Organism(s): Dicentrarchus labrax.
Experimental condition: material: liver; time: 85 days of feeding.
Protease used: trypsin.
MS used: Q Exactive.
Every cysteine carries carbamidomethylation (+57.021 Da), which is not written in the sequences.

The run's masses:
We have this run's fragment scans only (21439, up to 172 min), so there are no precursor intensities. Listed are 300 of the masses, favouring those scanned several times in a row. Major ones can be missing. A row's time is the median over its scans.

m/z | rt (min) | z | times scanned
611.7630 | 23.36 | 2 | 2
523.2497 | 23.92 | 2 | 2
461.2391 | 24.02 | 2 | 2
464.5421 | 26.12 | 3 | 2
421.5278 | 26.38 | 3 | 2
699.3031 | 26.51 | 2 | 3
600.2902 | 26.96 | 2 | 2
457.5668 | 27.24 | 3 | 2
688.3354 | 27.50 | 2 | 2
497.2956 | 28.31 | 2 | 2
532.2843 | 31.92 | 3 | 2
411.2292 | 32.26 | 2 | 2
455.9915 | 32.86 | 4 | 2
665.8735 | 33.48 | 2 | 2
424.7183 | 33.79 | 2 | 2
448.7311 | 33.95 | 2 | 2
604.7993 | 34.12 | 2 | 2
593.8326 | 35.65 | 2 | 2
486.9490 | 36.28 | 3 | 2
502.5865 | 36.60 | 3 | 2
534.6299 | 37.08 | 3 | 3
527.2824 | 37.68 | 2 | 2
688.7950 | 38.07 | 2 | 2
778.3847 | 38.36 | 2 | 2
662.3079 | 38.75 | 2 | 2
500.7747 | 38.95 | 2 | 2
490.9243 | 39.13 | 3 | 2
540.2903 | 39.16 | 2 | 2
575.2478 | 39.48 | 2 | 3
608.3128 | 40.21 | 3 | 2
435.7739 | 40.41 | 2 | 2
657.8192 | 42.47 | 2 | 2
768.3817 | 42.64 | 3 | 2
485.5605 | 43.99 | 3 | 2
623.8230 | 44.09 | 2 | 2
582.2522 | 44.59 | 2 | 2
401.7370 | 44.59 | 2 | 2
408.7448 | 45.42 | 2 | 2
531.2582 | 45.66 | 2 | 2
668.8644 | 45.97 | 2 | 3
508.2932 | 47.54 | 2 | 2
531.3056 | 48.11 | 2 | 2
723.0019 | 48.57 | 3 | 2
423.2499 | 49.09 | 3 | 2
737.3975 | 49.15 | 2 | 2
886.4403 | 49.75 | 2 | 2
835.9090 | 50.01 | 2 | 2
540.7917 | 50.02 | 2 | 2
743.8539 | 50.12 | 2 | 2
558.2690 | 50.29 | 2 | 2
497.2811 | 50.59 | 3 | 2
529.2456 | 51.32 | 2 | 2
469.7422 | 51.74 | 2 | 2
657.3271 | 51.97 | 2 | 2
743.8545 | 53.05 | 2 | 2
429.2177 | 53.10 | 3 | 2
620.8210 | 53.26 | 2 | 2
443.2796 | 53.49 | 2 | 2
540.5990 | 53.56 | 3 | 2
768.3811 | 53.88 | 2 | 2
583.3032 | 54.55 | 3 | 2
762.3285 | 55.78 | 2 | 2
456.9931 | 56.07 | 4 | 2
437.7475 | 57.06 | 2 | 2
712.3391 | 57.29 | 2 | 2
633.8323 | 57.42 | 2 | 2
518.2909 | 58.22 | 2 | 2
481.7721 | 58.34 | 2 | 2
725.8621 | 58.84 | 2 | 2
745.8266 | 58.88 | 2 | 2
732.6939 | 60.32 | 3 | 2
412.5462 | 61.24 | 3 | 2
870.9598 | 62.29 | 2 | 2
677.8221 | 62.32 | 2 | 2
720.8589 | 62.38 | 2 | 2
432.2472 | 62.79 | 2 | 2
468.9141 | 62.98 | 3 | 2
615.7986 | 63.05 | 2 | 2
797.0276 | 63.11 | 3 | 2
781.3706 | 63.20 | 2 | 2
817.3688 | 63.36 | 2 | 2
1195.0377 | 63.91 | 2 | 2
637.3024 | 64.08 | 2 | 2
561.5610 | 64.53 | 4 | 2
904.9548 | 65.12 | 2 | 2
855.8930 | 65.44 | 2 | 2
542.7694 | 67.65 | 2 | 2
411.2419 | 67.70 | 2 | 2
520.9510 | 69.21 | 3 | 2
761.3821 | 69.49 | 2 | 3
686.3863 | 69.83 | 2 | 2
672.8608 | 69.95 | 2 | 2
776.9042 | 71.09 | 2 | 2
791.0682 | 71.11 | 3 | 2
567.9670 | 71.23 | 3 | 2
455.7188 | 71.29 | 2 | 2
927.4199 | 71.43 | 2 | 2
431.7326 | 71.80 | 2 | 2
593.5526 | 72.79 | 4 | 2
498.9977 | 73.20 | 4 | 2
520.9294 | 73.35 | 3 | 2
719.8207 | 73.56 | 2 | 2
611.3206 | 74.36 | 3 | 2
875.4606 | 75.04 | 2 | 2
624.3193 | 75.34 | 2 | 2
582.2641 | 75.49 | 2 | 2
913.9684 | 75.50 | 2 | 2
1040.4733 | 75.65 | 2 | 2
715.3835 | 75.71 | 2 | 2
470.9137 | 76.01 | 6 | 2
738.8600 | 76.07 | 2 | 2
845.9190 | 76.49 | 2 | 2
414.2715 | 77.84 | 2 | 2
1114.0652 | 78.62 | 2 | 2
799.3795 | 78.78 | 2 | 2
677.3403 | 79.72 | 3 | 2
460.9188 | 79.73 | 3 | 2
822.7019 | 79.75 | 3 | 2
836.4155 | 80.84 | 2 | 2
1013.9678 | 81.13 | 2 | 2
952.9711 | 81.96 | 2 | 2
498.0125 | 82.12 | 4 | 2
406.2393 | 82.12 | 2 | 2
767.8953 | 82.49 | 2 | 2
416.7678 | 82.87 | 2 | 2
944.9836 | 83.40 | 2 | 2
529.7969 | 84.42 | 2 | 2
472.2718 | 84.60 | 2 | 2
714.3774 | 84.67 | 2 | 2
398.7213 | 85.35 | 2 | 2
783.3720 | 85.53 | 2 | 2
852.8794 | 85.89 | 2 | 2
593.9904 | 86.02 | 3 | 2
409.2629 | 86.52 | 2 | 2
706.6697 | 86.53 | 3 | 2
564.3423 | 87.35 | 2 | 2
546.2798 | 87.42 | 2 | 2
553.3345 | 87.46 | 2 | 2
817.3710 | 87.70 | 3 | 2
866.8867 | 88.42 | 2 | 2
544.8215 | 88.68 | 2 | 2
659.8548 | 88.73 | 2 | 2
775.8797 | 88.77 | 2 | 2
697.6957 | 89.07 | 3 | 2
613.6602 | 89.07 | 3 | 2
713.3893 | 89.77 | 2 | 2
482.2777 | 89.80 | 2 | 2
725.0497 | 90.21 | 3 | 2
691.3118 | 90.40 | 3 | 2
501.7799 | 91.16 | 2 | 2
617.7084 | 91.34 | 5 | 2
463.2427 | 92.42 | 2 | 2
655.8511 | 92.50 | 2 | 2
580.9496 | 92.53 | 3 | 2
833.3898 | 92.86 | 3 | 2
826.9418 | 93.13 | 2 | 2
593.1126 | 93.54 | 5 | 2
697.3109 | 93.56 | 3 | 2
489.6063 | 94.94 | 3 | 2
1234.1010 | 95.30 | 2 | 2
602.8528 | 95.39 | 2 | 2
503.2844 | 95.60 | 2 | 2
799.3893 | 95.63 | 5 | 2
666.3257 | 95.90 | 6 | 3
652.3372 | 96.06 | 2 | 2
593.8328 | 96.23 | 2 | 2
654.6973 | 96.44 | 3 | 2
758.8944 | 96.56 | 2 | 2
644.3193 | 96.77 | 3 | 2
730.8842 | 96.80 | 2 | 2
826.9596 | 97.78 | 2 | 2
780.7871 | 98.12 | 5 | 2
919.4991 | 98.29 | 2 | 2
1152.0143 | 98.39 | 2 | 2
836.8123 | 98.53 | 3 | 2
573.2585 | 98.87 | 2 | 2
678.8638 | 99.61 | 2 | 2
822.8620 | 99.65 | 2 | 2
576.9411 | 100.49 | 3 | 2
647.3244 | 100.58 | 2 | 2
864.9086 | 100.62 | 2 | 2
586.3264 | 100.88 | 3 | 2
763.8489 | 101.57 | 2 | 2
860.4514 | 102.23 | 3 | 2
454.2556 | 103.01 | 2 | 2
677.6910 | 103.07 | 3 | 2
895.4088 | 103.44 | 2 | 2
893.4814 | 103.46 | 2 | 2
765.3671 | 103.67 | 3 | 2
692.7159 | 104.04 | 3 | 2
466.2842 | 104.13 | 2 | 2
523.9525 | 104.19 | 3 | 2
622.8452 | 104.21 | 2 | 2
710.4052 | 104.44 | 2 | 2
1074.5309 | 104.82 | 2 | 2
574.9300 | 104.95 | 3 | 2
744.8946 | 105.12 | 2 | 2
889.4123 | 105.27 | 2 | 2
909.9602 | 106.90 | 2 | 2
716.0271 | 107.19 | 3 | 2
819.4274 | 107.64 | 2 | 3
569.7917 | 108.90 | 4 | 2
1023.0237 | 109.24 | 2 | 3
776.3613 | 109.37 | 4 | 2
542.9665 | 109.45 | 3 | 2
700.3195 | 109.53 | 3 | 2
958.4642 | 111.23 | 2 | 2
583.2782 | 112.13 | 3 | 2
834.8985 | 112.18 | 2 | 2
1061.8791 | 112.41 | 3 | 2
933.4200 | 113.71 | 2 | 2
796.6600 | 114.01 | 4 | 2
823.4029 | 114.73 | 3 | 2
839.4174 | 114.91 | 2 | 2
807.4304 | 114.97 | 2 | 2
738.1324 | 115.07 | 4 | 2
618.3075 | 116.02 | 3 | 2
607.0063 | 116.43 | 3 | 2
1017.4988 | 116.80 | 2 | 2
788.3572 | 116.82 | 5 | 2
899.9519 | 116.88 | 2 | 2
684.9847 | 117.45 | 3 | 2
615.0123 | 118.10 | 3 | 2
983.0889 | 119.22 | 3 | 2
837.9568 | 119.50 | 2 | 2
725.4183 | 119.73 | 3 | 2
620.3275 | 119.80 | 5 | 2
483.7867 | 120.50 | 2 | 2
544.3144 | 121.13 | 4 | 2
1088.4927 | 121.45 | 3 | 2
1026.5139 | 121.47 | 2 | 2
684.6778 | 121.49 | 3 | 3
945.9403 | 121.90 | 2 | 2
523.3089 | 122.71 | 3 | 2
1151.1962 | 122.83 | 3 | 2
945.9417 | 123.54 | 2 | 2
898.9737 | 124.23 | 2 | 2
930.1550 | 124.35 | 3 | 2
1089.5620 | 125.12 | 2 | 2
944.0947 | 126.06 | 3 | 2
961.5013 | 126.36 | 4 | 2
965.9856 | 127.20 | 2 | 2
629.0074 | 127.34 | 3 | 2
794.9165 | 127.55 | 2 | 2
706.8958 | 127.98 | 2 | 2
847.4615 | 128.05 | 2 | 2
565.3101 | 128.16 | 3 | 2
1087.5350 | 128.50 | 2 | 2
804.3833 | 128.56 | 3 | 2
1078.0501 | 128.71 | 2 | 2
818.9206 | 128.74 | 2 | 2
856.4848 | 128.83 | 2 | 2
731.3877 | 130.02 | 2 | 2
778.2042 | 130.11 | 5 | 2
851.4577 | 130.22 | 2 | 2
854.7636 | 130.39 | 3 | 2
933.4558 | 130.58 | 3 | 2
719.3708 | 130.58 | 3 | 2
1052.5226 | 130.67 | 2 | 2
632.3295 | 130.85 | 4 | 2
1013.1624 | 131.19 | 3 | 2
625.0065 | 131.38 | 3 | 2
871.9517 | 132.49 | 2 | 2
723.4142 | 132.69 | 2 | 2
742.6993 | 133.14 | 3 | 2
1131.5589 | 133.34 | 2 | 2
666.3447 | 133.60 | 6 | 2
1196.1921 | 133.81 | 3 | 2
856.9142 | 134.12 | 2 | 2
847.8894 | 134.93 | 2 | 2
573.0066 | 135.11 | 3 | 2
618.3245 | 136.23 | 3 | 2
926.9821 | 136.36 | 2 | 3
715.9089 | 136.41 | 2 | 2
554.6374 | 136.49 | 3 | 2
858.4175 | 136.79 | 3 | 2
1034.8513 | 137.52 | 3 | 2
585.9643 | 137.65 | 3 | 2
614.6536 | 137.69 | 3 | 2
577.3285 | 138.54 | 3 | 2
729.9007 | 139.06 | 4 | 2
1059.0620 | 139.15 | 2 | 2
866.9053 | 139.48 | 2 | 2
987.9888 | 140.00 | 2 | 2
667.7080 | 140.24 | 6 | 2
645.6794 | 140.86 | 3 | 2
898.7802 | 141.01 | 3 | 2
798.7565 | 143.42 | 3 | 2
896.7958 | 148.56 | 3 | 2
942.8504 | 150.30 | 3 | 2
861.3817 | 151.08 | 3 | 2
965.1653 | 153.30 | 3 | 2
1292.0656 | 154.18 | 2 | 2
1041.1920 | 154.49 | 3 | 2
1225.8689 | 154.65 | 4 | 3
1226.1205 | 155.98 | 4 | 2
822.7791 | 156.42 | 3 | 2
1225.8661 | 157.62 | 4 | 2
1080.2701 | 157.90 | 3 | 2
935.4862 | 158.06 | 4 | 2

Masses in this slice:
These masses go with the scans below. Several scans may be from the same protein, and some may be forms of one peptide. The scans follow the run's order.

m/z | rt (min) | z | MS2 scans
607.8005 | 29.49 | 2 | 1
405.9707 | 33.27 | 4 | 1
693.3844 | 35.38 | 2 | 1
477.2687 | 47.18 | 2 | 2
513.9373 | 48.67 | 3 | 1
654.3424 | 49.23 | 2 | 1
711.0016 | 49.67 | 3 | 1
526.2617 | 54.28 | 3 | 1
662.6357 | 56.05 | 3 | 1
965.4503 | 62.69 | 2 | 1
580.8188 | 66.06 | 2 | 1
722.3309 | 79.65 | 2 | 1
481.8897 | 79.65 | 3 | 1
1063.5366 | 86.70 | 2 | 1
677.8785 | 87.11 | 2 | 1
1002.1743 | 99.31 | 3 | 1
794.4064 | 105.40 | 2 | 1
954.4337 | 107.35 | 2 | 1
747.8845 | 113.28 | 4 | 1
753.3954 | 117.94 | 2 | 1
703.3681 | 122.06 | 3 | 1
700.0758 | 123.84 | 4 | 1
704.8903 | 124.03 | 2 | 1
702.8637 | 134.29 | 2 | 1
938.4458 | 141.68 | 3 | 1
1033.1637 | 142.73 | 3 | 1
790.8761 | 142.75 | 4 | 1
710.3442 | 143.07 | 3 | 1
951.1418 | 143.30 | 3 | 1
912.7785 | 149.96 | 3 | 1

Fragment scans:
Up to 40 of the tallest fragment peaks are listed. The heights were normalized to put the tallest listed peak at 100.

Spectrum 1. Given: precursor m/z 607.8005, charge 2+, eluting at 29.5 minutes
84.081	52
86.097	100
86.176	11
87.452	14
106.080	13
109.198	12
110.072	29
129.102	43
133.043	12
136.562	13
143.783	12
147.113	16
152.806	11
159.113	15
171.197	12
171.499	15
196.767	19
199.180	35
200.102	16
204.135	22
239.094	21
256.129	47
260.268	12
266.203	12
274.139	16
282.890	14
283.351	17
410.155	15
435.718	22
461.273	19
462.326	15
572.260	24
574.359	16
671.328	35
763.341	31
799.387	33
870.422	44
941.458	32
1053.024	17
Peptide candidates:
1) SSVAAQVEHMR - 99%
Protein: Argininosuccinate lyase (ASL, A0A162BR53)
Fragment annotation: 572.260 is y4+, 671.328 is y5+, 799.387 is y6+, 870.422 is y7+, 435.718 is y7++, 941.458 is y8+, 274.139 is b3+, 256.129 is b3-H2O+, 110.072 is imm. H

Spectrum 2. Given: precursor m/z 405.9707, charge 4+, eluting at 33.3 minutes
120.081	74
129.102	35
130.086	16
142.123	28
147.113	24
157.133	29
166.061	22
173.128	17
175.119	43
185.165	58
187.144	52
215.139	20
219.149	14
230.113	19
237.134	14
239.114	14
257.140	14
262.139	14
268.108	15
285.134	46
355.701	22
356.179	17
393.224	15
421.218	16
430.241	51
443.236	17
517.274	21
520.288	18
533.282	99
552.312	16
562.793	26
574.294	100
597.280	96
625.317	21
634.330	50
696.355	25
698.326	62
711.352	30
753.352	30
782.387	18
Peptide candidates: no reliable match

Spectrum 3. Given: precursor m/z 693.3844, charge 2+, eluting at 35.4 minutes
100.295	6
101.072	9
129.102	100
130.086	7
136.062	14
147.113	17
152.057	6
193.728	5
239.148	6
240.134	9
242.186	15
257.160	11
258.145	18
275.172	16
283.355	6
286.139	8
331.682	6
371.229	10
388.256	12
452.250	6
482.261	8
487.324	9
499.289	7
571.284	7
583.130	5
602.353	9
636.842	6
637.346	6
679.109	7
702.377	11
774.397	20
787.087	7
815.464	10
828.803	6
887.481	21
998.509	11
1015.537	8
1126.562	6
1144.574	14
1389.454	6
Peptide candidates:
1) IKEQLGDDVIQK - 99%
Protein: Phosphomannomutase (pmm2, A0A8P4K2Y2)
Fragment annotation: 147.113 is y1+, 275.172 is y2+, 388.256 is y3+, 487.324 is y4+, 602.353 is y5+, 774.397 is y7+, 887.481 is y8+, 1015.537 is y9+, 1144.574 is y10+, 636.842 is y11++, 242.186 is b2+, 371.229 is b3+, 499.289 is b4+, 998.509 is b9+, 129.102 is y1-H2O+, 130.086 is y1-NH3+, 257.160 is y2-H2O+, 258.145 is y2-NH3+, 1126.562 is y10-H2O+, 482.261 is b4-NH3+, 286.139 is int. LGD, 101.072 is imm. Q, 637.346 is y11++ isotope

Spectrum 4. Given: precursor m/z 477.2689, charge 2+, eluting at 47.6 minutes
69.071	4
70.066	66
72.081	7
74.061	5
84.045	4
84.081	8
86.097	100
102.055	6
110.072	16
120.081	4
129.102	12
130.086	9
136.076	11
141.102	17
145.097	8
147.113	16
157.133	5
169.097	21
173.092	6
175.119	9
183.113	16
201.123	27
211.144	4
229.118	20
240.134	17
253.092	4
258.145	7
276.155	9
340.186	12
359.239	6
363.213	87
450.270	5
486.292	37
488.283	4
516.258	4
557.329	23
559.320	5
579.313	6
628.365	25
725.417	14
Peptide candidates:
1) IDPAAPLEK - 99%
Protein: Enoyl reductase (ER) domain-containing protein (LOC127357745, A0A8P4K828)
Fragment annotation: 147.113 is y1+, 276.155 is y2+, 486.292 is y4+, 557.329 is y5+, 628.365 is y6+, 725.417 is y7+, 363.213 is y7++, 229.118 is b2+, 129.102 is y1-H2O+, 130.086 is y1-NH3+, 258.145 is y2-H2O+, 201.123 is a2+, 141.102 is int. PA-CO, 169.097 is int. PA, 211.144 is int. PL, 240.134 is int. PAA, 340.186 is int. PLE, 450.270 is int. PAAPL, 579.313 is int. PAAPLE, 70.066 is imm. P, 84.045 is imm. E-H2O, 84.081 is imm. K-NH3, 86.097 is imm. L/I, 102.055 is imm. E

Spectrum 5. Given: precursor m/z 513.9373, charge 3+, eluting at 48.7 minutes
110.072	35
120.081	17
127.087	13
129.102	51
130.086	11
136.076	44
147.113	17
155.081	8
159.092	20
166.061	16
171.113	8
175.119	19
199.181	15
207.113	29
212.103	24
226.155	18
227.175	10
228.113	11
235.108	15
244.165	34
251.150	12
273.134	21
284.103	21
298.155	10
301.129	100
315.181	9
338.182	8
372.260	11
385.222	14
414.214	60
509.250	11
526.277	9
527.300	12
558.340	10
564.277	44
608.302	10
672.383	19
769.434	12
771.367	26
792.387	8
Peptide candidates:
1) YHLIEDPNWKPK - 99%
Protein: aromatase (A0A8C4FB56)
Fragment annotation: 147.113 is y1+, 244.165 is y2+, 372.260 is y3+, 558.340 is y4+, 672.383 is y5+, 769.434 is y6+, 385.222 is y6++, 301.129 is b2+, 414.214 is b3+, 527.300 is b4+, 771.367 is b6+, 129.102 is y1-H2O+, 130.086 is y1-NH3+, 226.155 is y2-H2O+, 273.134 is a2+, 199.181 is int. LI-CO, 212.103 is int. PN, 227.175 is int. LI, 251.150 is int. HL, 315.181 is int. WK, 526.277 is int. PNWK, 110.072 is imm. H, 136.076 is imm. Y, 159.092 is imm. W

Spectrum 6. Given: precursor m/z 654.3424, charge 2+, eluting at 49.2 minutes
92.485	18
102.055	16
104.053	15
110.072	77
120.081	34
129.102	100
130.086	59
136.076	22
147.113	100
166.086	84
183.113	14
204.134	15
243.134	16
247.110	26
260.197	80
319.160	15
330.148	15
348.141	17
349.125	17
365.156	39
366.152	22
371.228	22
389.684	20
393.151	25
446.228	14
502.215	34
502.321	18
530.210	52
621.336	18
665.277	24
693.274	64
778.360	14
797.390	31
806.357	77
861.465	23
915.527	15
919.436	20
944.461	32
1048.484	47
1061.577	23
Peptide candidates:
1) (pyro)-QGSHHYIIELK - 99%
Protein: Uricase (uox, A0A8C4IAE6)
Fragment annotation: 147.113 is y1+, 260.197 is y2+, 502.321 is y4+, 915.527 is y7+, 393.151 is b4+, 530.210 is b5+, 693.274 is b6+, 806.357 is b7+, 919.436 is b8+, 1048.484 is b9+, 129.102 is y1-H2O+, 130.086 is y1-NH3+, 371.228 is y3-H2O+, 365.156 is a4+, 502.215 is a5+, 665.277 is a6+, 778.360 is a7+, 243.134 is int. IE, 102.055 is imm. E, 110.072 is imm. H, 136.076 is imm. Y

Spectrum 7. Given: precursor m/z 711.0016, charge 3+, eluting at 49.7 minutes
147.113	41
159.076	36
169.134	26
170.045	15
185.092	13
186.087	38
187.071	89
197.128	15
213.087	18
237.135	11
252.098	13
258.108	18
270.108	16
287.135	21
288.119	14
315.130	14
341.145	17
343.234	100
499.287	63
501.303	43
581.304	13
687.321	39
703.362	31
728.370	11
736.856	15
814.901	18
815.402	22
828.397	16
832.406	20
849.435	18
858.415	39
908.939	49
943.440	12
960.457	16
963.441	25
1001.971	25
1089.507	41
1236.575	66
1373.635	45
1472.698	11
Peptide candidates:
1) GAGETSGVVHFEQESDSAPVK - 99%
Protein: Superoxide dismutase [Cu-Zn] (sod1, A0A8P4KCX6)
Fragment annotation: 147.113 is y1+, 343.234 is y3+, 501.303 is y5+, 703.362 is y7+, 832.406 is y8+, 960.457 is y9+, 1089.507 is y10+, 1236.575 is y11+, 1373.635 is y12+, 687.321 is y12++, 1472.698 is y13+, 736.856 is y13++, 814.901 is y15++, 858.415 is y16++, 908.939 is y17++, 1001.971 is y19++, 186.087 is b3+, 315.130 is b4+, 943.440 is y9-NH3+, 287.135 is a4+, 159.076 is int. SA, 169.134 is int. PV-CO, 187.071 is int. GE, 197.128 is int. PV, 237.135 is int. VH, 258.108 is int. EQ, 270.108 is int. GET-H2O, 288.119 is int. GET, 815.402 is y15++ isotope

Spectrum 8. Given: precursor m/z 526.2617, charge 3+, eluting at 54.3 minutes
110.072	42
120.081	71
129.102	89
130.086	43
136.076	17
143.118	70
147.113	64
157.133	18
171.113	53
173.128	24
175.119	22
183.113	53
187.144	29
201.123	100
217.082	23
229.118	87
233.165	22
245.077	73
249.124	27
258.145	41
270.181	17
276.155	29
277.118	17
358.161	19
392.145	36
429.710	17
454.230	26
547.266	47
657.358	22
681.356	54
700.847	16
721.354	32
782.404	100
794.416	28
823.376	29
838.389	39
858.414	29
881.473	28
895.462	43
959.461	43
Peptide candidates:
1) LDEFITHNM(ox)ALEK - 99%
Protein: Enoyl reductase (ER) domain-containing protein (LOC127357745, A0A8P4K828)
Fragment annotation: 147.113 is y1+, 276.155 is y2+, 721.354 is y6+, 858.414 is y7+, 429.710 is y7++, 959.461 is y8+, 229.118 is b2+, 358.161 is b3+, 129.102 is y1-H2O+, 130.086 is y1-NH3+, 258.145 is y2-H2O+, 657.358 is y6-CH4SO+, 794.416 is y7-CH4SO+, 895.462 is y8-CH4SO+, 201.123 is a2+, 392.145 is int. DEF, 110.072 is imm. H, 120.081 is imm. F

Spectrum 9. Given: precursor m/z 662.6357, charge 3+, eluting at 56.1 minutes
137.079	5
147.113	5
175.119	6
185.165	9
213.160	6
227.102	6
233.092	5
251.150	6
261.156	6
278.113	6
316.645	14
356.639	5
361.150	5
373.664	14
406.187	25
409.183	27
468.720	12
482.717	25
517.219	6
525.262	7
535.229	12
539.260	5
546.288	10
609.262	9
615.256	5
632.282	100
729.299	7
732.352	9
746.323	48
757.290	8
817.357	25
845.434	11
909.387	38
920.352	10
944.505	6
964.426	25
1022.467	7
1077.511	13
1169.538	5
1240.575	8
Peptide candidates:
1) N(deam)GVEHAHAFIYNPEACR - 95%
Protein: Uricase (uox, A0A8C4IAE6)
Fragment annotation: 175.119 is y1+, 406.187 is y3+, 535.229 is y4+, 632.282 is y5+, 316.645 is y5++, 909.387 is y7+, 1022.467 is y8+, 1169.538 is y9+, 609.262 is b6+, 746.323 is b7+, 373.664 is b7++, 817.357 is b8+, 409.183 is b8++, 964.426 is b9+, 482.717 is b9++, 1077.511 is b10+, 539.260 is b10++, 1240.575 is b11+, 517.219 is y4-H2O+, 615.256 is y5-NH3+, 729.299 is b7-NH3+, 227.102 is int. PE, 278.113 is int. YN

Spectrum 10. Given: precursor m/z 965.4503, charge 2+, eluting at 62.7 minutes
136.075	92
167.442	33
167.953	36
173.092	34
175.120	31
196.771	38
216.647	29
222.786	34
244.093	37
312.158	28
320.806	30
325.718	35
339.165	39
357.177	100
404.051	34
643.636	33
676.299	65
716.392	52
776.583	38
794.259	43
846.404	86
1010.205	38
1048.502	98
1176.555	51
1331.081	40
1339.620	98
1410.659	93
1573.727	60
Peptide candidates:
1) QDIYAYQTTGIGNSNER - 99%
Protein: Syntaxin binding protein 2 (stxbp2, A0A8C4H1K8)
Fragment annotation: 175.120 is y1+, 676.299 is y6+, 846.404 is y8+, 1048.502 is y10+, 1176.555 is y11+, 1339.620 is y12+, 1410.659 is y13+, 1573.727 is y14+, 244.093 is b2+, 357.177 is b3+, 339.165 is b3-H2O+, 136.075 is imm. Y

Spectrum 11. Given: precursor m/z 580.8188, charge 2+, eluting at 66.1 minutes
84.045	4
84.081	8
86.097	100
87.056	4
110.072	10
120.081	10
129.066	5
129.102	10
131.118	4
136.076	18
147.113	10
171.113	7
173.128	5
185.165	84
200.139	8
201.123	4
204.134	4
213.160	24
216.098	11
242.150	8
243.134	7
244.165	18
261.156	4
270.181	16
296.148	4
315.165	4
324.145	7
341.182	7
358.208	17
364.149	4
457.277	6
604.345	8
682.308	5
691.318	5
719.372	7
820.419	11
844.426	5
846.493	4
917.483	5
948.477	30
Peptide candidates:
1) VLGATDFVNPK - 99%
Protein: Enoyl reductase (ER) domain-containing protein (LOC127357745, A0A8P4K828)
Fragment annotation: 147.113 is y1+, 244.165 is y2+, 358.208 is y3+, 457.277 is y4+, 604.345 is y5+, 719.372 is y6+, 820.419 is y7+, 948.477 is y9+, 213.160 is b2+, 270.181 is b3+, 129.102 is y1-H2O+, 341.182 is y3-NH3+, 185.165 is a2+, 129.066 is int. GA, 171.113 is int. LG, 242.150 is int. LGA, 364.149 is int. TDF, 84.081 is imm. K-NH3, 86.097 is imm. L/I, 87.056 is imm. N, 120.081 is imm. F

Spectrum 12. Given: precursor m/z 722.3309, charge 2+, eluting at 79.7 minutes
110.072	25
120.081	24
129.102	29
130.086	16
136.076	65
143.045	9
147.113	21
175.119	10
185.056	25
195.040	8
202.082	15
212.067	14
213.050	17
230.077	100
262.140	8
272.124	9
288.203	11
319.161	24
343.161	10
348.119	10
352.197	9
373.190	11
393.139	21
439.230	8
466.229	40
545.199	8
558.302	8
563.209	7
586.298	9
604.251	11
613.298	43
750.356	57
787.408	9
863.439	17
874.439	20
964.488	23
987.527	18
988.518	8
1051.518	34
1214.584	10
Peptide candidates:
1) DNYSTIHFFGDK - 99%
Protein: Phosphomannomutase (pmm2, A0A8P4K2Y2)
Fragment annotation: 147.113 is y1+, 262.140 is y2+, 319.161 is y3+, 466.229 is y4+, 613.298 is y5+, 750.356 is y6+, 863.439 is y7+, 964.488 is y8+, 1051.518 is y9+, 1214.584 is y10+, 230.077 is b2+, 393.139 is b3+, 129.102 is y1-H2O+, 130.086 is y1-NH3+, 212.067 is b2-H2O+, 213.050 is b2-NH3+, 563.209 is b5-H2O+, 202.082 is a2+, 352.197 is int. TIH, 439.230 is int. STIH, 110.072 is imm. H, 120.081 is imm. F, 136.076 is imm. Y

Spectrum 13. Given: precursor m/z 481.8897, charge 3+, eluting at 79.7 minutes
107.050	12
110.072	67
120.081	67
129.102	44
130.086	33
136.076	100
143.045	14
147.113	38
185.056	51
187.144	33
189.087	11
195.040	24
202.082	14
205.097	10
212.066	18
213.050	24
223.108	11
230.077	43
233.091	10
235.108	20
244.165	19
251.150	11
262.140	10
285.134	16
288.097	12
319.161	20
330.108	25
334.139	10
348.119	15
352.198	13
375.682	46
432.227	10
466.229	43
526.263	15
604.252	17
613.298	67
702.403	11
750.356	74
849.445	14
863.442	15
The same neutral mass as scan 12, in a different charge state and at about the same time. The peaks in common include that scan's b2+, y1+, y2+, y3+, y4+, y5+, y6+ and y7+.
Peptide candidates:
1) DNYSTIHFFGDK - 99%
Protein: Phosphomannomutase (pmm2, A0A8P4K2Y2)
Fragment annotation: 147.113 is y1+, 262.140 is y2+, 319.161 is y3+, 466.229 is y4+, 613.298 is y5+, 750.356 is y6+, 375.682 is y6++, 863.442 is y7+, 432.227 is y7++, 526.263 is y9++, 230.077 is b2+, 129.102 is y1-H2O+, 130.086 is y1-NH3+, 212.066 is b2-H2O+, 213.050 is b2-NH3+, 202.082 is a2+, 189.087 is int. ST, 205.097 is int. FG, 251.150 is int. IH, 285.134 is int. HF, 352.198 is int. TIH, 110.072 is imm. H, 120.081 is imm. F, 136.076 is imm. Y

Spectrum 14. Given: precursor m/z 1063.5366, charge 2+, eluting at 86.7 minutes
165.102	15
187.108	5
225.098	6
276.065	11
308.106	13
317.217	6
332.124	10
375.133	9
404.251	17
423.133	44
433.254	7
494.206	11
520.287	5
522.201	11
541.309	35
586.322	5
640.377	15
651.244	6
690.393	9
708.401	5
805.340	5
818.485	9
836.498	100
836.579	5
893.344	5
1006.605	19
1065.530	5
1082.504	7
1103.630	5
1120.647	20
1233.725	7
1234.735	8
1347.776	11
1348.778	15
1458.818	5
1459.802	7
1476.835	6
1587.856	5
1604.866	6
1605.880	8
Peptide candidates:
1) FCDVEQNLNGIPVVHSGLK - 99%
Protein: Uricase (uox, A0A8C4IAE6)
Fragment annotation: 317.217 is y3+, 404.251 is y4+, 541.309 is y5+, 640.377 is y6+, 836.498 is y8+, 1006.605 is y10+, 1120.647 is y11+, 1233.725 is y12+, 1347.776 is y13+, 1604.866 is y15+, 308.106 is b2+, 423.133 is b3+, 522.201 is b4+, 651.244 is b5+, 893.344 is b7+, 818.485 is y8-H2O+, 1103.630 is y11-NH3+, 1587.856 is y15-NH3+, 494.206 is a4+, 225.098 is int. HS, 276.065 is int. CD, 375.133 is int. CDV, 433.254 is int. PVVH, 520.287 is int. PVVHS, 1234.735 is y12+ isotope, 1348.778 is y13+ isotope, 1605.880 is y15+ isotope

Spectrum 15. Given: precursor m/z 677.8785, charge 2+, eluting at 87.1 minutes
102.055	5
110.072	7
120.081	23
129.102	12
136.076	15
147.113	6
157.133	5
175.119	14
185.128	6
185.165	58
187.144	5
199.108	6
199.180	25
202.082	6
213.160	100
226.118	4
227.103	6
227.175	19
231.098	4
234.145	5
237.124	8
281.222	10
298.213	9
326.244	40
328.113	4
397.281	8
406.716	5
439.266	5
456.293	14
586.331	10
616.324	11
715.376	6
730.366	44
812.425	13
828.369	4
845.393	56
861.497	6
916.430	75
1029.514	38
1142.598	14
Peptide candidates: no confident match

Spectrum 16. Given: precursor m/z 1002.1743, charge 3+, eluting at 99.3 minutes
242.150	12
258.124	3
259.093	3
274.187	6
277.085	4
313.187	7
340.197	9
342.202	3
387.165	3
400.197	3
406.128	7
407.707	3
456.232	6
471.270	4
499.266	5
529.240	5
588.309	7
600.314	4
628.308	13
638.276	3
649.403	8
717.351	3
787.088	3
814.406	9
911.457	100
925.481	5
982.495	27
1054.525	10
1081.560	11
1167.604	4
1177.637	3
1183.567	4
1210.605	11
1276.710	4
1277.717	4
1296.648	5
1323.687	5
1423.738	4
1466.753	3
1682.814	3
Peptide candidates:
1) AAVAWEPNKPLVM(ox)EEIEVAPPEANEVR - 99%
Protein: Enoyl reductase (ER) domain-containing protein (LOC127357745, A0A8P4K828)
Fragment annotation: 274.187 is y2+, 588.309 is y5+, 717.351 is y6+, 814.406 is y7+, 407.707 is y7++, 911.457 is y8+, 456.232 is y8++, 982.495 is y9+, 1081.560 is y10+, 1210.605 is y11+, 1323.687 is y12+, 242.150 is b3+, 313.187 is b4+, 499.266 is b5+, 628.308 is b6+, 1177.637 is b11+, 1276.710 is b12+, 1423.738 is b13+, 471.270 is a5+, 600.314 is a6+, 258.124 is int. AW, 259.093 is int. EE, 277.085 is int. M(ox)E, 340.197 is int. PNK, 342.202 is int. IEV, 387.165 is int. AWE, 406.128 is int. M(ox)EE, 638.276 is int. PPEANE, 649.403 is int. PNKPLV, 1277.717 is b12+ isotope

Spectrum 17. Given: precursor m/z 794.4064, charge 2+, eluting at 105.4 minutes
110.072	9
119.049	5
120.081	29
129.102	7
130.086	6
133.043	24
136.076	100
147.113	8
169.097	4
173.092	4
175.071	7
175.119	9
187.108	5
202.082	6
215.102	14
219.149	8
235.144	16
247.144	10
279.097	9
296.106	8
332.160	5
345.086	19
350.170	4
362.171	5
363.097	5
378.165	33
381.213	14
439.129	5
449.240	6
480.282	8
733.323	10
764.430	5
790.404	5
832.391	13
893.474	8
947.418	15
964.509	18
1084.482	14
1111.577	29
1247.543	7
Peptide candidates:
1) VDYVFAENGLVAYK - 99%
Protein: Phosphomannomutase (pmm2, A0A8P4K2Y2)
Fragment annotation: 147.113 is y1+, 381.213 is y3+, 480.282 is y4+, 764.430 is y7+, 893.474 is y8+, 964.509 is y9+, 1111.577 is y10+, 215.102 is b2+, 378.165 is b3+, 129.102 is y1-H2O+, 130.086 is y1-NH3+, 187.108 is a2+, 350.170 is a3+, 219.149 is int. VF-CO, 247.144 is int. VF, 279.097 is int. DY, 120.081 is imm. F, 136.076 is imm. Y

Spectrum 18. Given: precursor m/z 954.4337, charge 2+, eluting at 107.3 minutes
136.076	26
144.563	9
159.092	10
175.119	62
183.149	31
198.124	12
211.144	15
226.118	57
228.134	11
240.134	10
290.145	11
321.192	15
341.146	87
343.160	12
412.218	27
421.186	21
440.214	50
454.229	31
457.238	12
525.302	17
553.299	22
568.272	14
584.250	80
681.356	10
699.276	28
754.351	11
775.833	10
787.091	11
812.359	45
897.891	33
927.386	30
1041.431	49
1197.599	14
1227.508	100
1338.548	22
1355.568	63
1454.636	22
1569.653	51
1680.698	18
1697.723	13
Peptide candidates:
1) IPQDVQWNDIDYMDR - 99%
Protein: Alpha glucosidase 2 (gaa2, A0A8C4NY26)
Fragment annotation: 175.119 is y1+, 290.145 is y2+, 421.186 is y3+, 584.250 is y4+, 699.276 is y5+, 812.359 is y6+, 927.386 is y7+, 1041.431 is y8+, 1227.508 is y9+, 1355.568 is y10+, 1454.636 is y11+, 1569.653 is y12+, 1697.723 is y13+, 897.891 is y14++, 211.144 is b2+, 454.229 is b4+, 553.299 is b5+, 681.356 is b6+, 1338.548 is y10-NH3+, 1680.698 is y13-NH3+, 321.192 is b3-H2O+, 183.149 is a2+, 525.302 is a5+, 198.124 is int. PQ-CO, 226.118 is int. PQ, 228.134 is int. VQ, 341.146 is int. PQD, 343.160 is int. QDV, 440.214 is int. PQDV, 568.272 is int. PQDVQ, 754.351 is int. PQDVQW, 136.076 is imm. Y, 159.092 is imm. W

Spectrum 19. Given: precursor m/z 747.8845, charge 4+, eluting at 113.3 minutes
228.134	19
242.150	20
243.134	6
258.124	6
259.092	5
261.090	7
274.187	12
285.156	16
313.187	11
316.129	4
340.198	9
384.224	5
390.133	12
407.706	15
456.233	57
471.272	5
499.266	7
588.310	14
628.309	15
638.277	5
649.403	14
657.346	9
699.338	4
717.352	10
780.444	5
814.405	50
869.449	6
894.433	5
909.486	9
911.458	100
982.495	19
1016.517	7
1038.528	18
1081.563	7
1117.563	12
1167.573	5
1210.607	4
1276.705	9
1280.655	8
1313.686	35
Relative to scan 16, the neutral mass is about 15.99 Da lighter. The peaks in common include that scan's y6+, y7+, y7++, y8+, y8++, y9+, y10+ and y11+.
Peptide candidates:
1) AAVAWEPNKPLVMEEIEVAPPEANEVR - 99%
Protein: Enoyl reductase (ER) domain-containing protein (LOC127357745, A0A8P4K828)
Fragment annotation: 274.187 is y2+, 588.310 is y5+, 717.352 is y6+, 814.405 is y7+, 407.706 is y7++, 911.458 is y8+, 456.233 is y8++, 982.495 is y9+, 1081.563 is y10+, 1210.607 is y11+, 242.150 is b3+, 313.187 is b4+, 499.266 is b5+, 628.309 is b6+, 1276.705 is b12+, 699.338 is y6-H2O+, 894.433 is y8-NH3+, 471.272 is a5+, 243.134 is int. EI, 258.124 is int. AW, 259.092 is int. EE, 261.090 is int. ME, 316.129 is int. WE, 340.198 is int. PNK, 390.133 is int. MEE, 638.277 is int. PPEANE, 649.403 is int. PNKPLV

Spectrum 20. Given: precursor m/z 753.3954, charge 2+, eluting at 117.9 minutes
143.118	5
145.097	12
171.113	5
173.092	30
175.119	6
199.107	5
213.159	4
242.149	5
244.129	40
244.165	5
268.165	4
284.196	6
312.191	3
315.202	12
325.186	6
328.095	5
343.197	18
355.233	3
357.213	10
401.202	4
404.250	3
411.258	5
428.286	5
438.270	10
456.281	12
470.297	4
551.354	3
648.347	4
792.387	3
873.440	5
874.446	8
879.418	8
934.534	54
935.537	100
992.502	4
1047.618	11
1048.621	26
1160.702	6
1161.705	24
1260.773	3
Peptide candidates:
1) TALDLLSGDFSAAPK - 99%
Protein: Calpastatin (cast, A0A8C4INJ2)
Fragment annotation: 244.165 is y2+, 315.202 is y3+, 792.387 is y8+, 879.418 is y9+, 992.502 is y10+, 173.092 is b2+, 401.202 is b4+, 268.165 is b3-H2O+, 145.097 is a2+
Another precursor seems to contribute: TAAVLLPTTAYILR, 2+, precursor 751.95. Ions: 175.119 is y1+, 244.129 is b3+, 343.197 is b4+, 456.281 is b5+, 934.534 is y8+, 1047.618 is y9+, 1160.702 is y10+

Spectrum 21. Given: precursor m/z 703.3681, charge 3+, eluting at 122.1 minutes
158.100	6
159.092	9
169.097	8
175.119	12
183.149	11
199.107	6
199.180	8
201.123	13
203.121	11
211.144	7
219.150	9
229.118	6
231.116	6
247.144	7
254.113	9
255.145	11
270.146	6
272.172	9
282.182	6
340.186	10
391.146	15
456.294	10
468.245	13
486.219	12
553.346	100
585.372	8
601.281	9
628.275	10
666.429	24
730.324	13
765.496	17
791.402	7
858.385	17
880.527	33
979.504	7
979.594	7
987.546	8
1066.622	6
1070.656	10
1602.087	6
Peptide candidates:
1) MVCPLEQPSSVDVLPALPR - 99%
Protein: Calpastatin (cast, A0A8C4INJ2)
Fragment annotation: 175.119 is y1+, 272.172 is y2+, 456.294 is y4+, 553.346 is y5+, 666.429 is y6+, 765.496 is y7+, 880.527 is y8+, 979.594 is y9+, 1066.622 is y10+, 231.116 is b2+, 391.146 is b3+, 601.281 is b5+, 730.324 is b6+, 858.385 is b7+, 255.145 is y2-NH3+, 203.121 is a2+, 169.097 is int. PA, 183.149 is int. PL-CO, 211.144 is int. PL, 282.182 is int. LPA, 340.186 is int. PLE, 468.245 is int. PLEQ, 486.219 is int. PSSVD

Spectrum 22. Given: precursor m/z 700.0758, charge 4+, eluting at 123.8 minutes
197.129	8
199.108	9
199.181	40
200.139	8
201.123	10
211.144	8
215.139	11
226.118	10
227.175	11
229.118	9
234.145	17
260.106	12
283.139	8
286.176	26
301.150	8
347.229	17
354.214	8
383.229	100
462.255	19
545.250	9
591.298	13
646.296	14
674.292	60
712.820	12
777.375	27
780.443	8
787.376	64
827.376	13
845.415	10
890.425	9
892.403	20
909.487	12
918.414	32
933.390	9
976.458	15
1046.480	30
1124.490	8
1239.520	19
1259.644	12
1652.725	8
Peptide candidates:
1) ICRDEIMQVLDGKDTMDWEDLSK - 99%
Protein: aromatase (A0A8C4FB56)
Fragment annotation: 234.145 is y2+, 347.229 is y3+, 462.255 is y4+, 591.298 is y5+, 777.375 is y6+, 892.403 is y7+, 1124.490 is y9+, 1239.520 is y10+, 712.820 is y12++, 545.250 is b4+, 674.292 is b5+, 787.376 is b6+, 918.414 is b7+, 1046.480 is b8+, 646.296 is a5+, 890.425 is a7+, 201.123 is int. LS, 229.118 is int. LD, 260.106 is int. MQ, 301.150 is int. DGK

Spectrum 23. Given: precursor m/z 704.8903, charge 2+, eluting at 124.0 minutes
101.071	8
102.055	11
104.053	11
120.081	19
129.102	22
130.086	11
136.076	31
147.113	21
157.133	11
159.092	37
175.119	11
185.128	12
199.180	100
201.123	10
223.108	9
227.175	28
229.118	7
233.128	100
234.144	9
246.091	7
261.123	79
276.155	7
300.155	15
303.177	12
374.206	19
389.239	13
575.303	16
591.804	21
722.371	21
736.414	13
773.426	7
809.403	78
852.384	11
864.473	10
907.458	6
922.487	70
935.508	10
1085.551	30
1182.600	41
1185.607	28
Peptide candidates:
1) IIPYLSFGELEK - 99%
Protein: UBR-type domain-containing protein (ubr4, A0A8P4GFQ3)
Fragment annotation: 147.113 is y1+, 276.155 is y2+, 389.239 is y3+, 575.303 is y5+, 722.371 is y6+, 809.403 is y7+, 922.487 is y8+, 1085.551 is y9+, 1182.600 is y10+, 591.804 is y10++, 227.175 is b2+, 129.102 is y1-H2O+, 130.086 is y1-NH3+, 199.180 is a2+, 201.123 is int. LS, 233.128 is int. PY-CO, 261.123 is int. PY, 300.155 is int. GEL, 374.206 is int. IPY, 102.055 is imm. E, 120.081 is imm. F, 136.076 is imm. Y

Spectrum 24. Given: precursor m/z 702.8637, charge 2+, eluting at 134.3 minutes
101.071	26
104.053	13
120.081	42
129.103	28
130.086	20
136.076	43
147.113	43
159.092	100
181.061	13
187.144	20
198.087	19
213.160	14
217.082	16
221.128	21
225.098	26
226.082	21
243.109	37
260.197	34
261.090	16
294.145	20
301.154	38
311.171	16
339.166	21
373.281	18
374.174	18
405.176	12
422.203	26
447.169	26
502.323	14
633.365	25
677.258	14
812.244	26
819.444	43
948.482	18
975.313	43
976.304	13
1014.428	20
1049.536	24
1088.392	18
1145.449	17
Peptide candidates:
1) QNLTEWMEILK - 99%
Protein: Importin 7 (ipo7, A0A8C4EP22)
Fragment annotation: 147.113 is y1+, 260.197 is y2+, 373.281 is y3+, 502.323 is y4+, 633.365 is y5+, 819.444 is y6+, 948.482 is y7+, 1049.536 is y8+, 243.109 is b2+, 129.103 is y1-H2O+, 130.086 is y1-NH3+, 225.098 is b2-H2O+, 226.082 is b2-NH3+, 339.166 is b3-NH3+, 1014.428 is b8-H2O+, 101.071 is a1+, 261.090 is int. ME, 374.174 is int. MEI, 447.169 is int. EWM, 104.053 is imm. M, 159.092 is imm. W

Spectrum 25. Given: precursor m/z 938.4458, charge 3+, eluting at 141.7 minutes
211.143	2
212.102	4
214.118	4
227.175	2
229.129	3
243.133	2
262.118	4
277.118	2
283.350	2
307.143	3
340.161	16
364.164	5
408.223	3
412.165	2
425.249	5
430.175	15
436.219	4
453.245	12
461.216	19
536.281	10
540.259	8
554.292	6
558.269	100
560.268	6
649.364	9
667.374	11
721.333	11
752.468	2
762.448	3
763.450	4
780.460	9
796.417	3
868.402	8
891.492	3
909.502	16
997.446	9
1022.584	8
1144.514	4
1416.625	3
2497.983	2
Peptide candidates:
1) PGGQLTLLEIGCGTGTNFEFYPPGCK - 99%
Protein: Methyltransferase type 11 domain-containing protein (A0A8P4K567)
Fragment annotation: 307.143 is y2+, 364.164 is y3+, 461.216 is y4+, 558.269 is y5+, 721.333 is y6+, 868.402 is y7+, 997.446 is y8+, 1144.514 is y9+, 1416.625 is y12+, 212.102 is b3+, 340.161 is b4+, 453.245 is b5+, 554.292 is b6+, 667.374 is b7+, 780.460 is b8+, 909.502 is b9+, 1022.584 is b10+, 436.219 is b5-NH3+, 536.281 is b6-H2O+, 649.364 is b7-H2O+, 762.448 is b8-H2O+, 891.492 is b9-H2O+, 425.249 is a5+, 752.468 is a8+, 227.175 is int. LL, 243.133 is int. LE, 262.118 is int. NF, 277.118 is int. FE, 412.165 is int. PPGC

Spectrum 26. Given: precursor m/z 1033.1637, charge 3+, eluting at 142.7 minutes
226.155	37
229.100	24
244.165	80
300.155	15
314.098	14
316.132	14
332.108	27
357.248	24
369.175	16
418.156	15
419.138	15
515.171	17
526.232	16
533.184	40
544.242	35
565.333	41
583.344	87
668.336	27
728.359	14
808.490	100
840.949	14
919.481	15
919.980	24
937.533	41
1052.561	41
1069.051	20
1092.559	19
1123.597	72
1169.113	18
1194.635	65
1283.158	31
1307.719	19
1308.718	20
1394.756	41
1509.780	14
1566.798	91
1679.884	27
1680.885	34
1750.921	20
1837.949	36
Peptide candidates:
1) NSTDDPMSLDALSALGDSLAADEPKPELPK - 99%
Protein: Calpastatin (cast, A0A8C4INJ2)
Fragment annotation: 244.165 is y2+, 357.248 is y3+, 583.344 is y5+, 808.490 is y7+, 937.533 is y8+, 1052.561 is y9+, 1123.597 is y10+, 1194.635 is y11+, 1307.719 is y12+, 1394.756 is y13+, 1509.780 is y14+, 1566.798 is y15+, 1679.884 is y16+, 1750.921 is y17+, 1837.949 is y18+, 919.481 is y18++, 1069.051 is y21++, 1169.113 is y23++, 1283.158 is y25++, 418.156 is b4+, 533.184 is b5+, 226.155 is y2-H2O+, 565.333 is y5-H2O+, 515.171 is b5-H2O+, 229.100 is int. PM, 300.155 is int. LDA, 314.098 is int. TDD-H2O, 316.132 is int. PMS, 332.108 is int. TDD, 419.138 is int. STDD, 544.242 is int. PMSLD, 919.980 is y18++ isotope, 1308.718 is y12+ isotope, 1680.885 is y16+ isotope

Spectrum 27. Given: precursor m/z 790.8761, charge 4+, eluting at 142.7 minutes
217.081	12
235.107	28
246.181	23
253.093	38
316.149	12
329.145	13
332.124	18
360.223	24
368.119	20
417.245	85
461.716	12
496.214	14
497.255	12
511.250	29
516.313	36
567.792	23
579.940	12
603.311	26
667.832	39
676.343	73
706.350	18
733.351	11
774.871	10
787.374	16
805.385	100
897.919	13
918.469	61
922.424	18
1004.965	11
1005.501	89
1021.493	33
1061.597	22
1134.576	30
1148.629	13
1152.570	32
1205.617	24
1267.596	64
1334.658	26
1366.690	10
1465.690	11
Peptide candidates:
1) DHDKPISEVLAEMTNGGVDFSLECVGNVK - 99%
Protein: Enoyl reductase (ER) domain-containing protein (LOC127357745, A0A8P4K828)
Fragment annotation: 246.181 is y2+, 360.223 is y3+, 417.245 is y4+, 516.313 is y5+, 676.343 is y6+, 805.385 is y7+, 918.469 is y8+, 1005.501 is y9+, 1152.570 is y10+, 1267.596 is y11+, 253.093 is b2+, 368.119 is b3+, 496.214 is b4+, 706.350 is b6+, 922.424 is b8+, 461.716 is b8++, 1021.493 is b9+, 511.250 is b9++, 1134.576 is b10+, 567.792 is b10++, 1205.617 is b11+, 603.311 is b11++, 1334.658 is b12+, 667.832 is b12++, 1465.690 is b13+, 733.351 is b13++, 579.940 is b16+++, 897.919 is b17++, 1004.965 is b19++, 787.374 is y7-H2O+, 774.871 is b14-H2O++, 217.081 is int. SE, 235.107 is int. FS, 316.149 is int. SEV, 329.145 is int. GGVD, 332.124 is int. AEM

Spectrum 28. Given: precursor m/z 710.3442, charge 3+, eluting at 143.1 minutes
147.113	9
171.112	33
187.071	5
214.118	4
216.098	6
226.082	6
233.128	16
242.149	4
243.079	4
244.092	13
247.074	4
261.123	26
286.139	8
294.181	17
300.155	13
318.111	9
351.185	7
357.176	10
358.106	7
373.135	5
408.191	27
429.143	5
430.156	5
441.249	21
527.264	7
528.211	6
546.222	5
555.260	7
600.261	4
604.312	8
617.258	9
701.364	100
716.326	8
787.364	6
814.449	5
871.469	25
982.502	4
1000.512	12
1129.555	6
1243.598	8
Peptide candidates:
1) GLEMDAVAVNEEGIPYFFK - 99%
Protein: Hemopexin (Wap65, A1YTM9)
Fragment annotation: 147.113 is y1+, 294.181 is y2+, 441.249 is y3+, 604.312 is y4+, 701.364 is y5+, 351.185 is y5++, 814.449 is y6+, 871.469 is y7+, 1000.512 is y8+, 1129.555 is y9+, 1243.598 is y10+, 171.112 is b2+, 300.155 is b3+, 546.222 is b5+, 617.258 is b6+, 716.326 is b7+, 787.364 is b8+, 982.502 is y8-H2O+, 528.211 is b5-H2O+, 187.071 is int. DA, 214.118 is int. VN, 216.098 is int. NE-CO, 226.082 is int. NE-H2O, 233.128 is int. PY-CO, 242.149 is int. AVA, 244.092 is int. NE, 247.074 is int. MD, 261.123 is int. PY, 286.139 is int. DAV, 318.111 is int. MDA, 357.176 is int. DAVA, 373.135 is int. NEE, 408.191 is int. PYF, 430.156 is int. NEEG, 555.260 is int. PYFF

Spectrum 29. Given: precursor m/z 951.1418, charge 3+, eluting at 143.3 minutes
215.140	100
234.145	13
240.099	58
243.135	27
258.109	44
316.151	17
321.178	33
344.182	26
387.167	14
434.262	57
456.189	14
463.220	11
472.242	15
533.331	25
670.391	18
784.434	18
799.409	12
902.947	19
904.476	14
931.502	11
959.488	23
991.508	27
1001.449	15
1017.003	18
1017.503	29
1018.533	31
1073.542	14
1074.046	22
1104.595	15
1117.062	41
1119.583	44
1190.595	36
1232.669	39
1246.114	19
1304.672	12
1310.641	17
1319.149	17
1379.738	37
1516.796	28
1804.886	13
Peptide candidates:
1) TIEQFSLDICQHFLTSFNHVLSSK - 99%
Protein: Uricase (uox, A0A8C4IAE6)
Fragment annotation: 234.145 is y2+, 321.178 is y3+, 434.262 is y4+, 533.331 is y5+, 670.391 is y6+, 784.434 is y7+, 931.502 is y8+, 1018.533 is y9+, 1119.583 is y10+, 1232.669 is y11+, 1379.738 is y12+, 1516.796 is y13+, 1804.886 is y15+, 902.947 is y15++, 959.488 is y16++, 1017.003 is y17++, 1073.542 is y18++, 1117.062 is y19++, 1190.595 is y20++, 1319.149 is y22++, 215.140 is b2+, 344.182 is b3+, 472.242 is b4+, 1246.114 is y21-NH3++, 1310.641 is y22-NH3++, 240.099 is int. EQ-H2O, 258.109 is int. EQ, 316.151 is int. SLD, 463.220 is int. FSLD, 1017.503 is y17++ isotope, 1074.046 is y18++ isotope
Another precursor seems to contribute: ELLELEALSAAVESTGAAK, 2+, precursor 951.51. Ions: 243.135 is b2+, 904.476 is y10+, 991.508 is y11+, 1104.595 is y12+, 1304.672 is y14+

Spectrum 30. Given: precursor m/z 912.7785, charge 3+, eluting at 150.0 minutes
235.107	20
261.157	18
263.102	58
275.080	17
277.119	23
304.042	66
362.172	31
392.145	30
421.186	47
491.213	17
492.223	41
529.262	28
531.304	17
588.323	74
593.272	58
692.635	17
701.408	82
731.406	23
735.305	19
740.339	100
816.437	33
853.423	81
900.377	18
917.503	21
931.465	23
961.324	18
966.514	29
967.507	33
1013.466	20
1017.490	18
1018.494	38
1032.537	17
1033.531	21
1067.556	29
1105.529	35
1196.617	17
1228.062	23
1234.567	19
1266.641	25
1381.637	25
Peptide candidates:
1) FDVFEDFISPTTAAQTLLFTACNK - 99%
Protein: Importin 7 (ipo7, A0A8C4EP22)
Fragment annotation: 261.157 is y2+, 421.186 is y3+, 492.223 is y4+, 593.272 is y5+, 740.339 is y6+, 853.423 is y7+, 966.514 is y8+, 1067.556 is y9+, 1266.641 is y11+, 263.102 is b2+, 362.172 is b3+, 900.377 is b7+, 1013.466 is b8+, 735.305 is b6-H2O+, 1381.637 is b12-H2O+, 235.107 is a2+, 275.080 is int. CN, 277.119 is int. FE, 392.145 is int. FED, 491.213 is int. DVFE

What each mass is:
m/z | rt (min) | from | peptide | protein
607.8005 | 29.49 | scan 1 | SSVAAQVEHMR | ASL
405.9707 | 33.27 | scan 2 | unknown | -
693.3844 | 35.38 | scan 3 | IKEQLGDDVIQK | pmm2
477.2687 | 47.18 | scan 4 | IDPAAPLEK | Enoyl reductase (ER) domain-containing protein (A0A8P4K828)
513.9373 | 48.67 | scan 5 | YHLIEDPNWKPK | aromatase (A0A8C4FB56)
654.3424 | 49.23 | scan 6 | (pyro)-QGSHHYIIELK | uox
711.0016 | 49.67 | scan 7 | GAGETSGVVHFEQESDSAPVK | sod1
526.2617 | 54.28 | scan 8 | LDEFITHNM(ox)ALEK | Enoyl reductase (ER) domain-containing protein (A0A8P4K828)
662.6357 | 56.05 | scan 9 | N(deam)GVEHAHAFIYNPEACR | uox
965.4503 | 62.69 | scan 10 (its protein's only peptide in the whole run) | QDIYAYQTTGIGNSNER | stxbp2 (rests on one peptide)
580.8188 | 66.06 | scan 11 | VLGATDFVNPK | Enoyl reductase (ER) domain-containing protein (A0A8P4K828)
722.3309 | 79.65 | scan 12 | DNYSTIHFFGDK | pmm2
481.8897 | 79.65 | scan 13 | DNYSTIHFFGDK | pmm2
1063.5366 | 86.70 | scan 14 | FCDVEQNLNGIPVVHSGLK | uox
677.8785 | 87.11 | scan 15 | unknown | -
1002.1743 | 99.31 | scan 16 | AAVAWEPNKPLVM(ox)EEIEVAPPEANEVR | Enoyl reductase (ER) domain-containing protein (A0A8P4K828)
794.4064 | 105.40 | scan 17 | VDYVFAENGLVAYK | pmm2
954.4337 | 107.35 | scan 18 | IPQDVQWNDIDYMDR | gaa2
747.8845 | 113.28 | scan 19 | AAVAWEPNKPLVMEEIEVAPPEANEVR | Enoyl reductase (ER) domain-containing protein (A0A8P4K828)
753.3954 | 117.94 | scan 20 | TALDLLSGDFSAAPK | cast
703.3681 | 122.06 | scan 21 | MVCPLEQPSSVDVLPALPR | cast
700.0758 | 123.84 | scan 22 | ICRDEIMQVLDGKDTMDWEDLSK | aromatase (A0A8C4FB56)
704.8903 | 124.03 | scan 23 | IIPYLSFGELEK | ubr4
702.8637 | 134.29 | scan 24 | QNLTEWMEILK | ipo7
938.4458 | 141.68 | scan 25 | PGGQLTLLEIGCGTGTNFEFYPPGCK | Methyltransferase type 11 domain-containing protein (A0A8P4K567)
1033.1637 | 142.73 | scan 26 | NSTDDPMSLDALSALGDSLAADEPKPELPK | cast
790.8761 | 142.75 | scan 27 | DHDKPISEVLAEMTNGGVDFSLECVGNVK | Enoyl reductase (ER) domain-containing protein (A0A8P4K828)
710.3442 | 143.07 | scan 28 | GLEMDAVAVNEEGIPYFFK | Wap65
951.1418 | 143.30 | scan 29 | TIEQFSLDICQHFLTSFNHVLSSK | uox
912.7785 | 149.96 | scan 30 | FDVFEDFISPTTAAQTLLFTACNK | ipo7

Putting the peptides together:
- Scans 3, 12, 13 and 17: 3 peptides of Phosphomannomutase (pmm2, A0A8P4K2Y2). These scans cover residues 55-80 and 202-213 of its 250 residues.
- Scans 4, 8, 11, 16, 19 and 27: 5 peptides of Enoyl reductase (ER) domain-containing protein (LOC127357745, A0A8P4K828). These scans cover residues 12-38, 162-170, 236-275 and 343-355 of its 378 residues.
- Scans 5 and 22: 2 peptides of aromatase (A0A8C4FB56). These scans cover residues 325-347 and 457-468 of its 492 residues.
- Scans 6, 9, 14 and 29: 4 peptides of Uricase (uox, A0A8C4IAE6). These scans cover residues 29-39, 81-104 and 118-153 of its 299 residues.
- Scans 20, 21 and 26: 3 peptides of Calpastatin (cast, A0A8C4INJ2). These scans cover residues 869-887, 895-924 and 1132-1146 of its 1242 residues.
- Scans 24 and 30: 2 peptides of Importin 7 (ipo7, A0A8C4EP22). These scans cover residues 223-233 and 380-403 of its 1051 residues.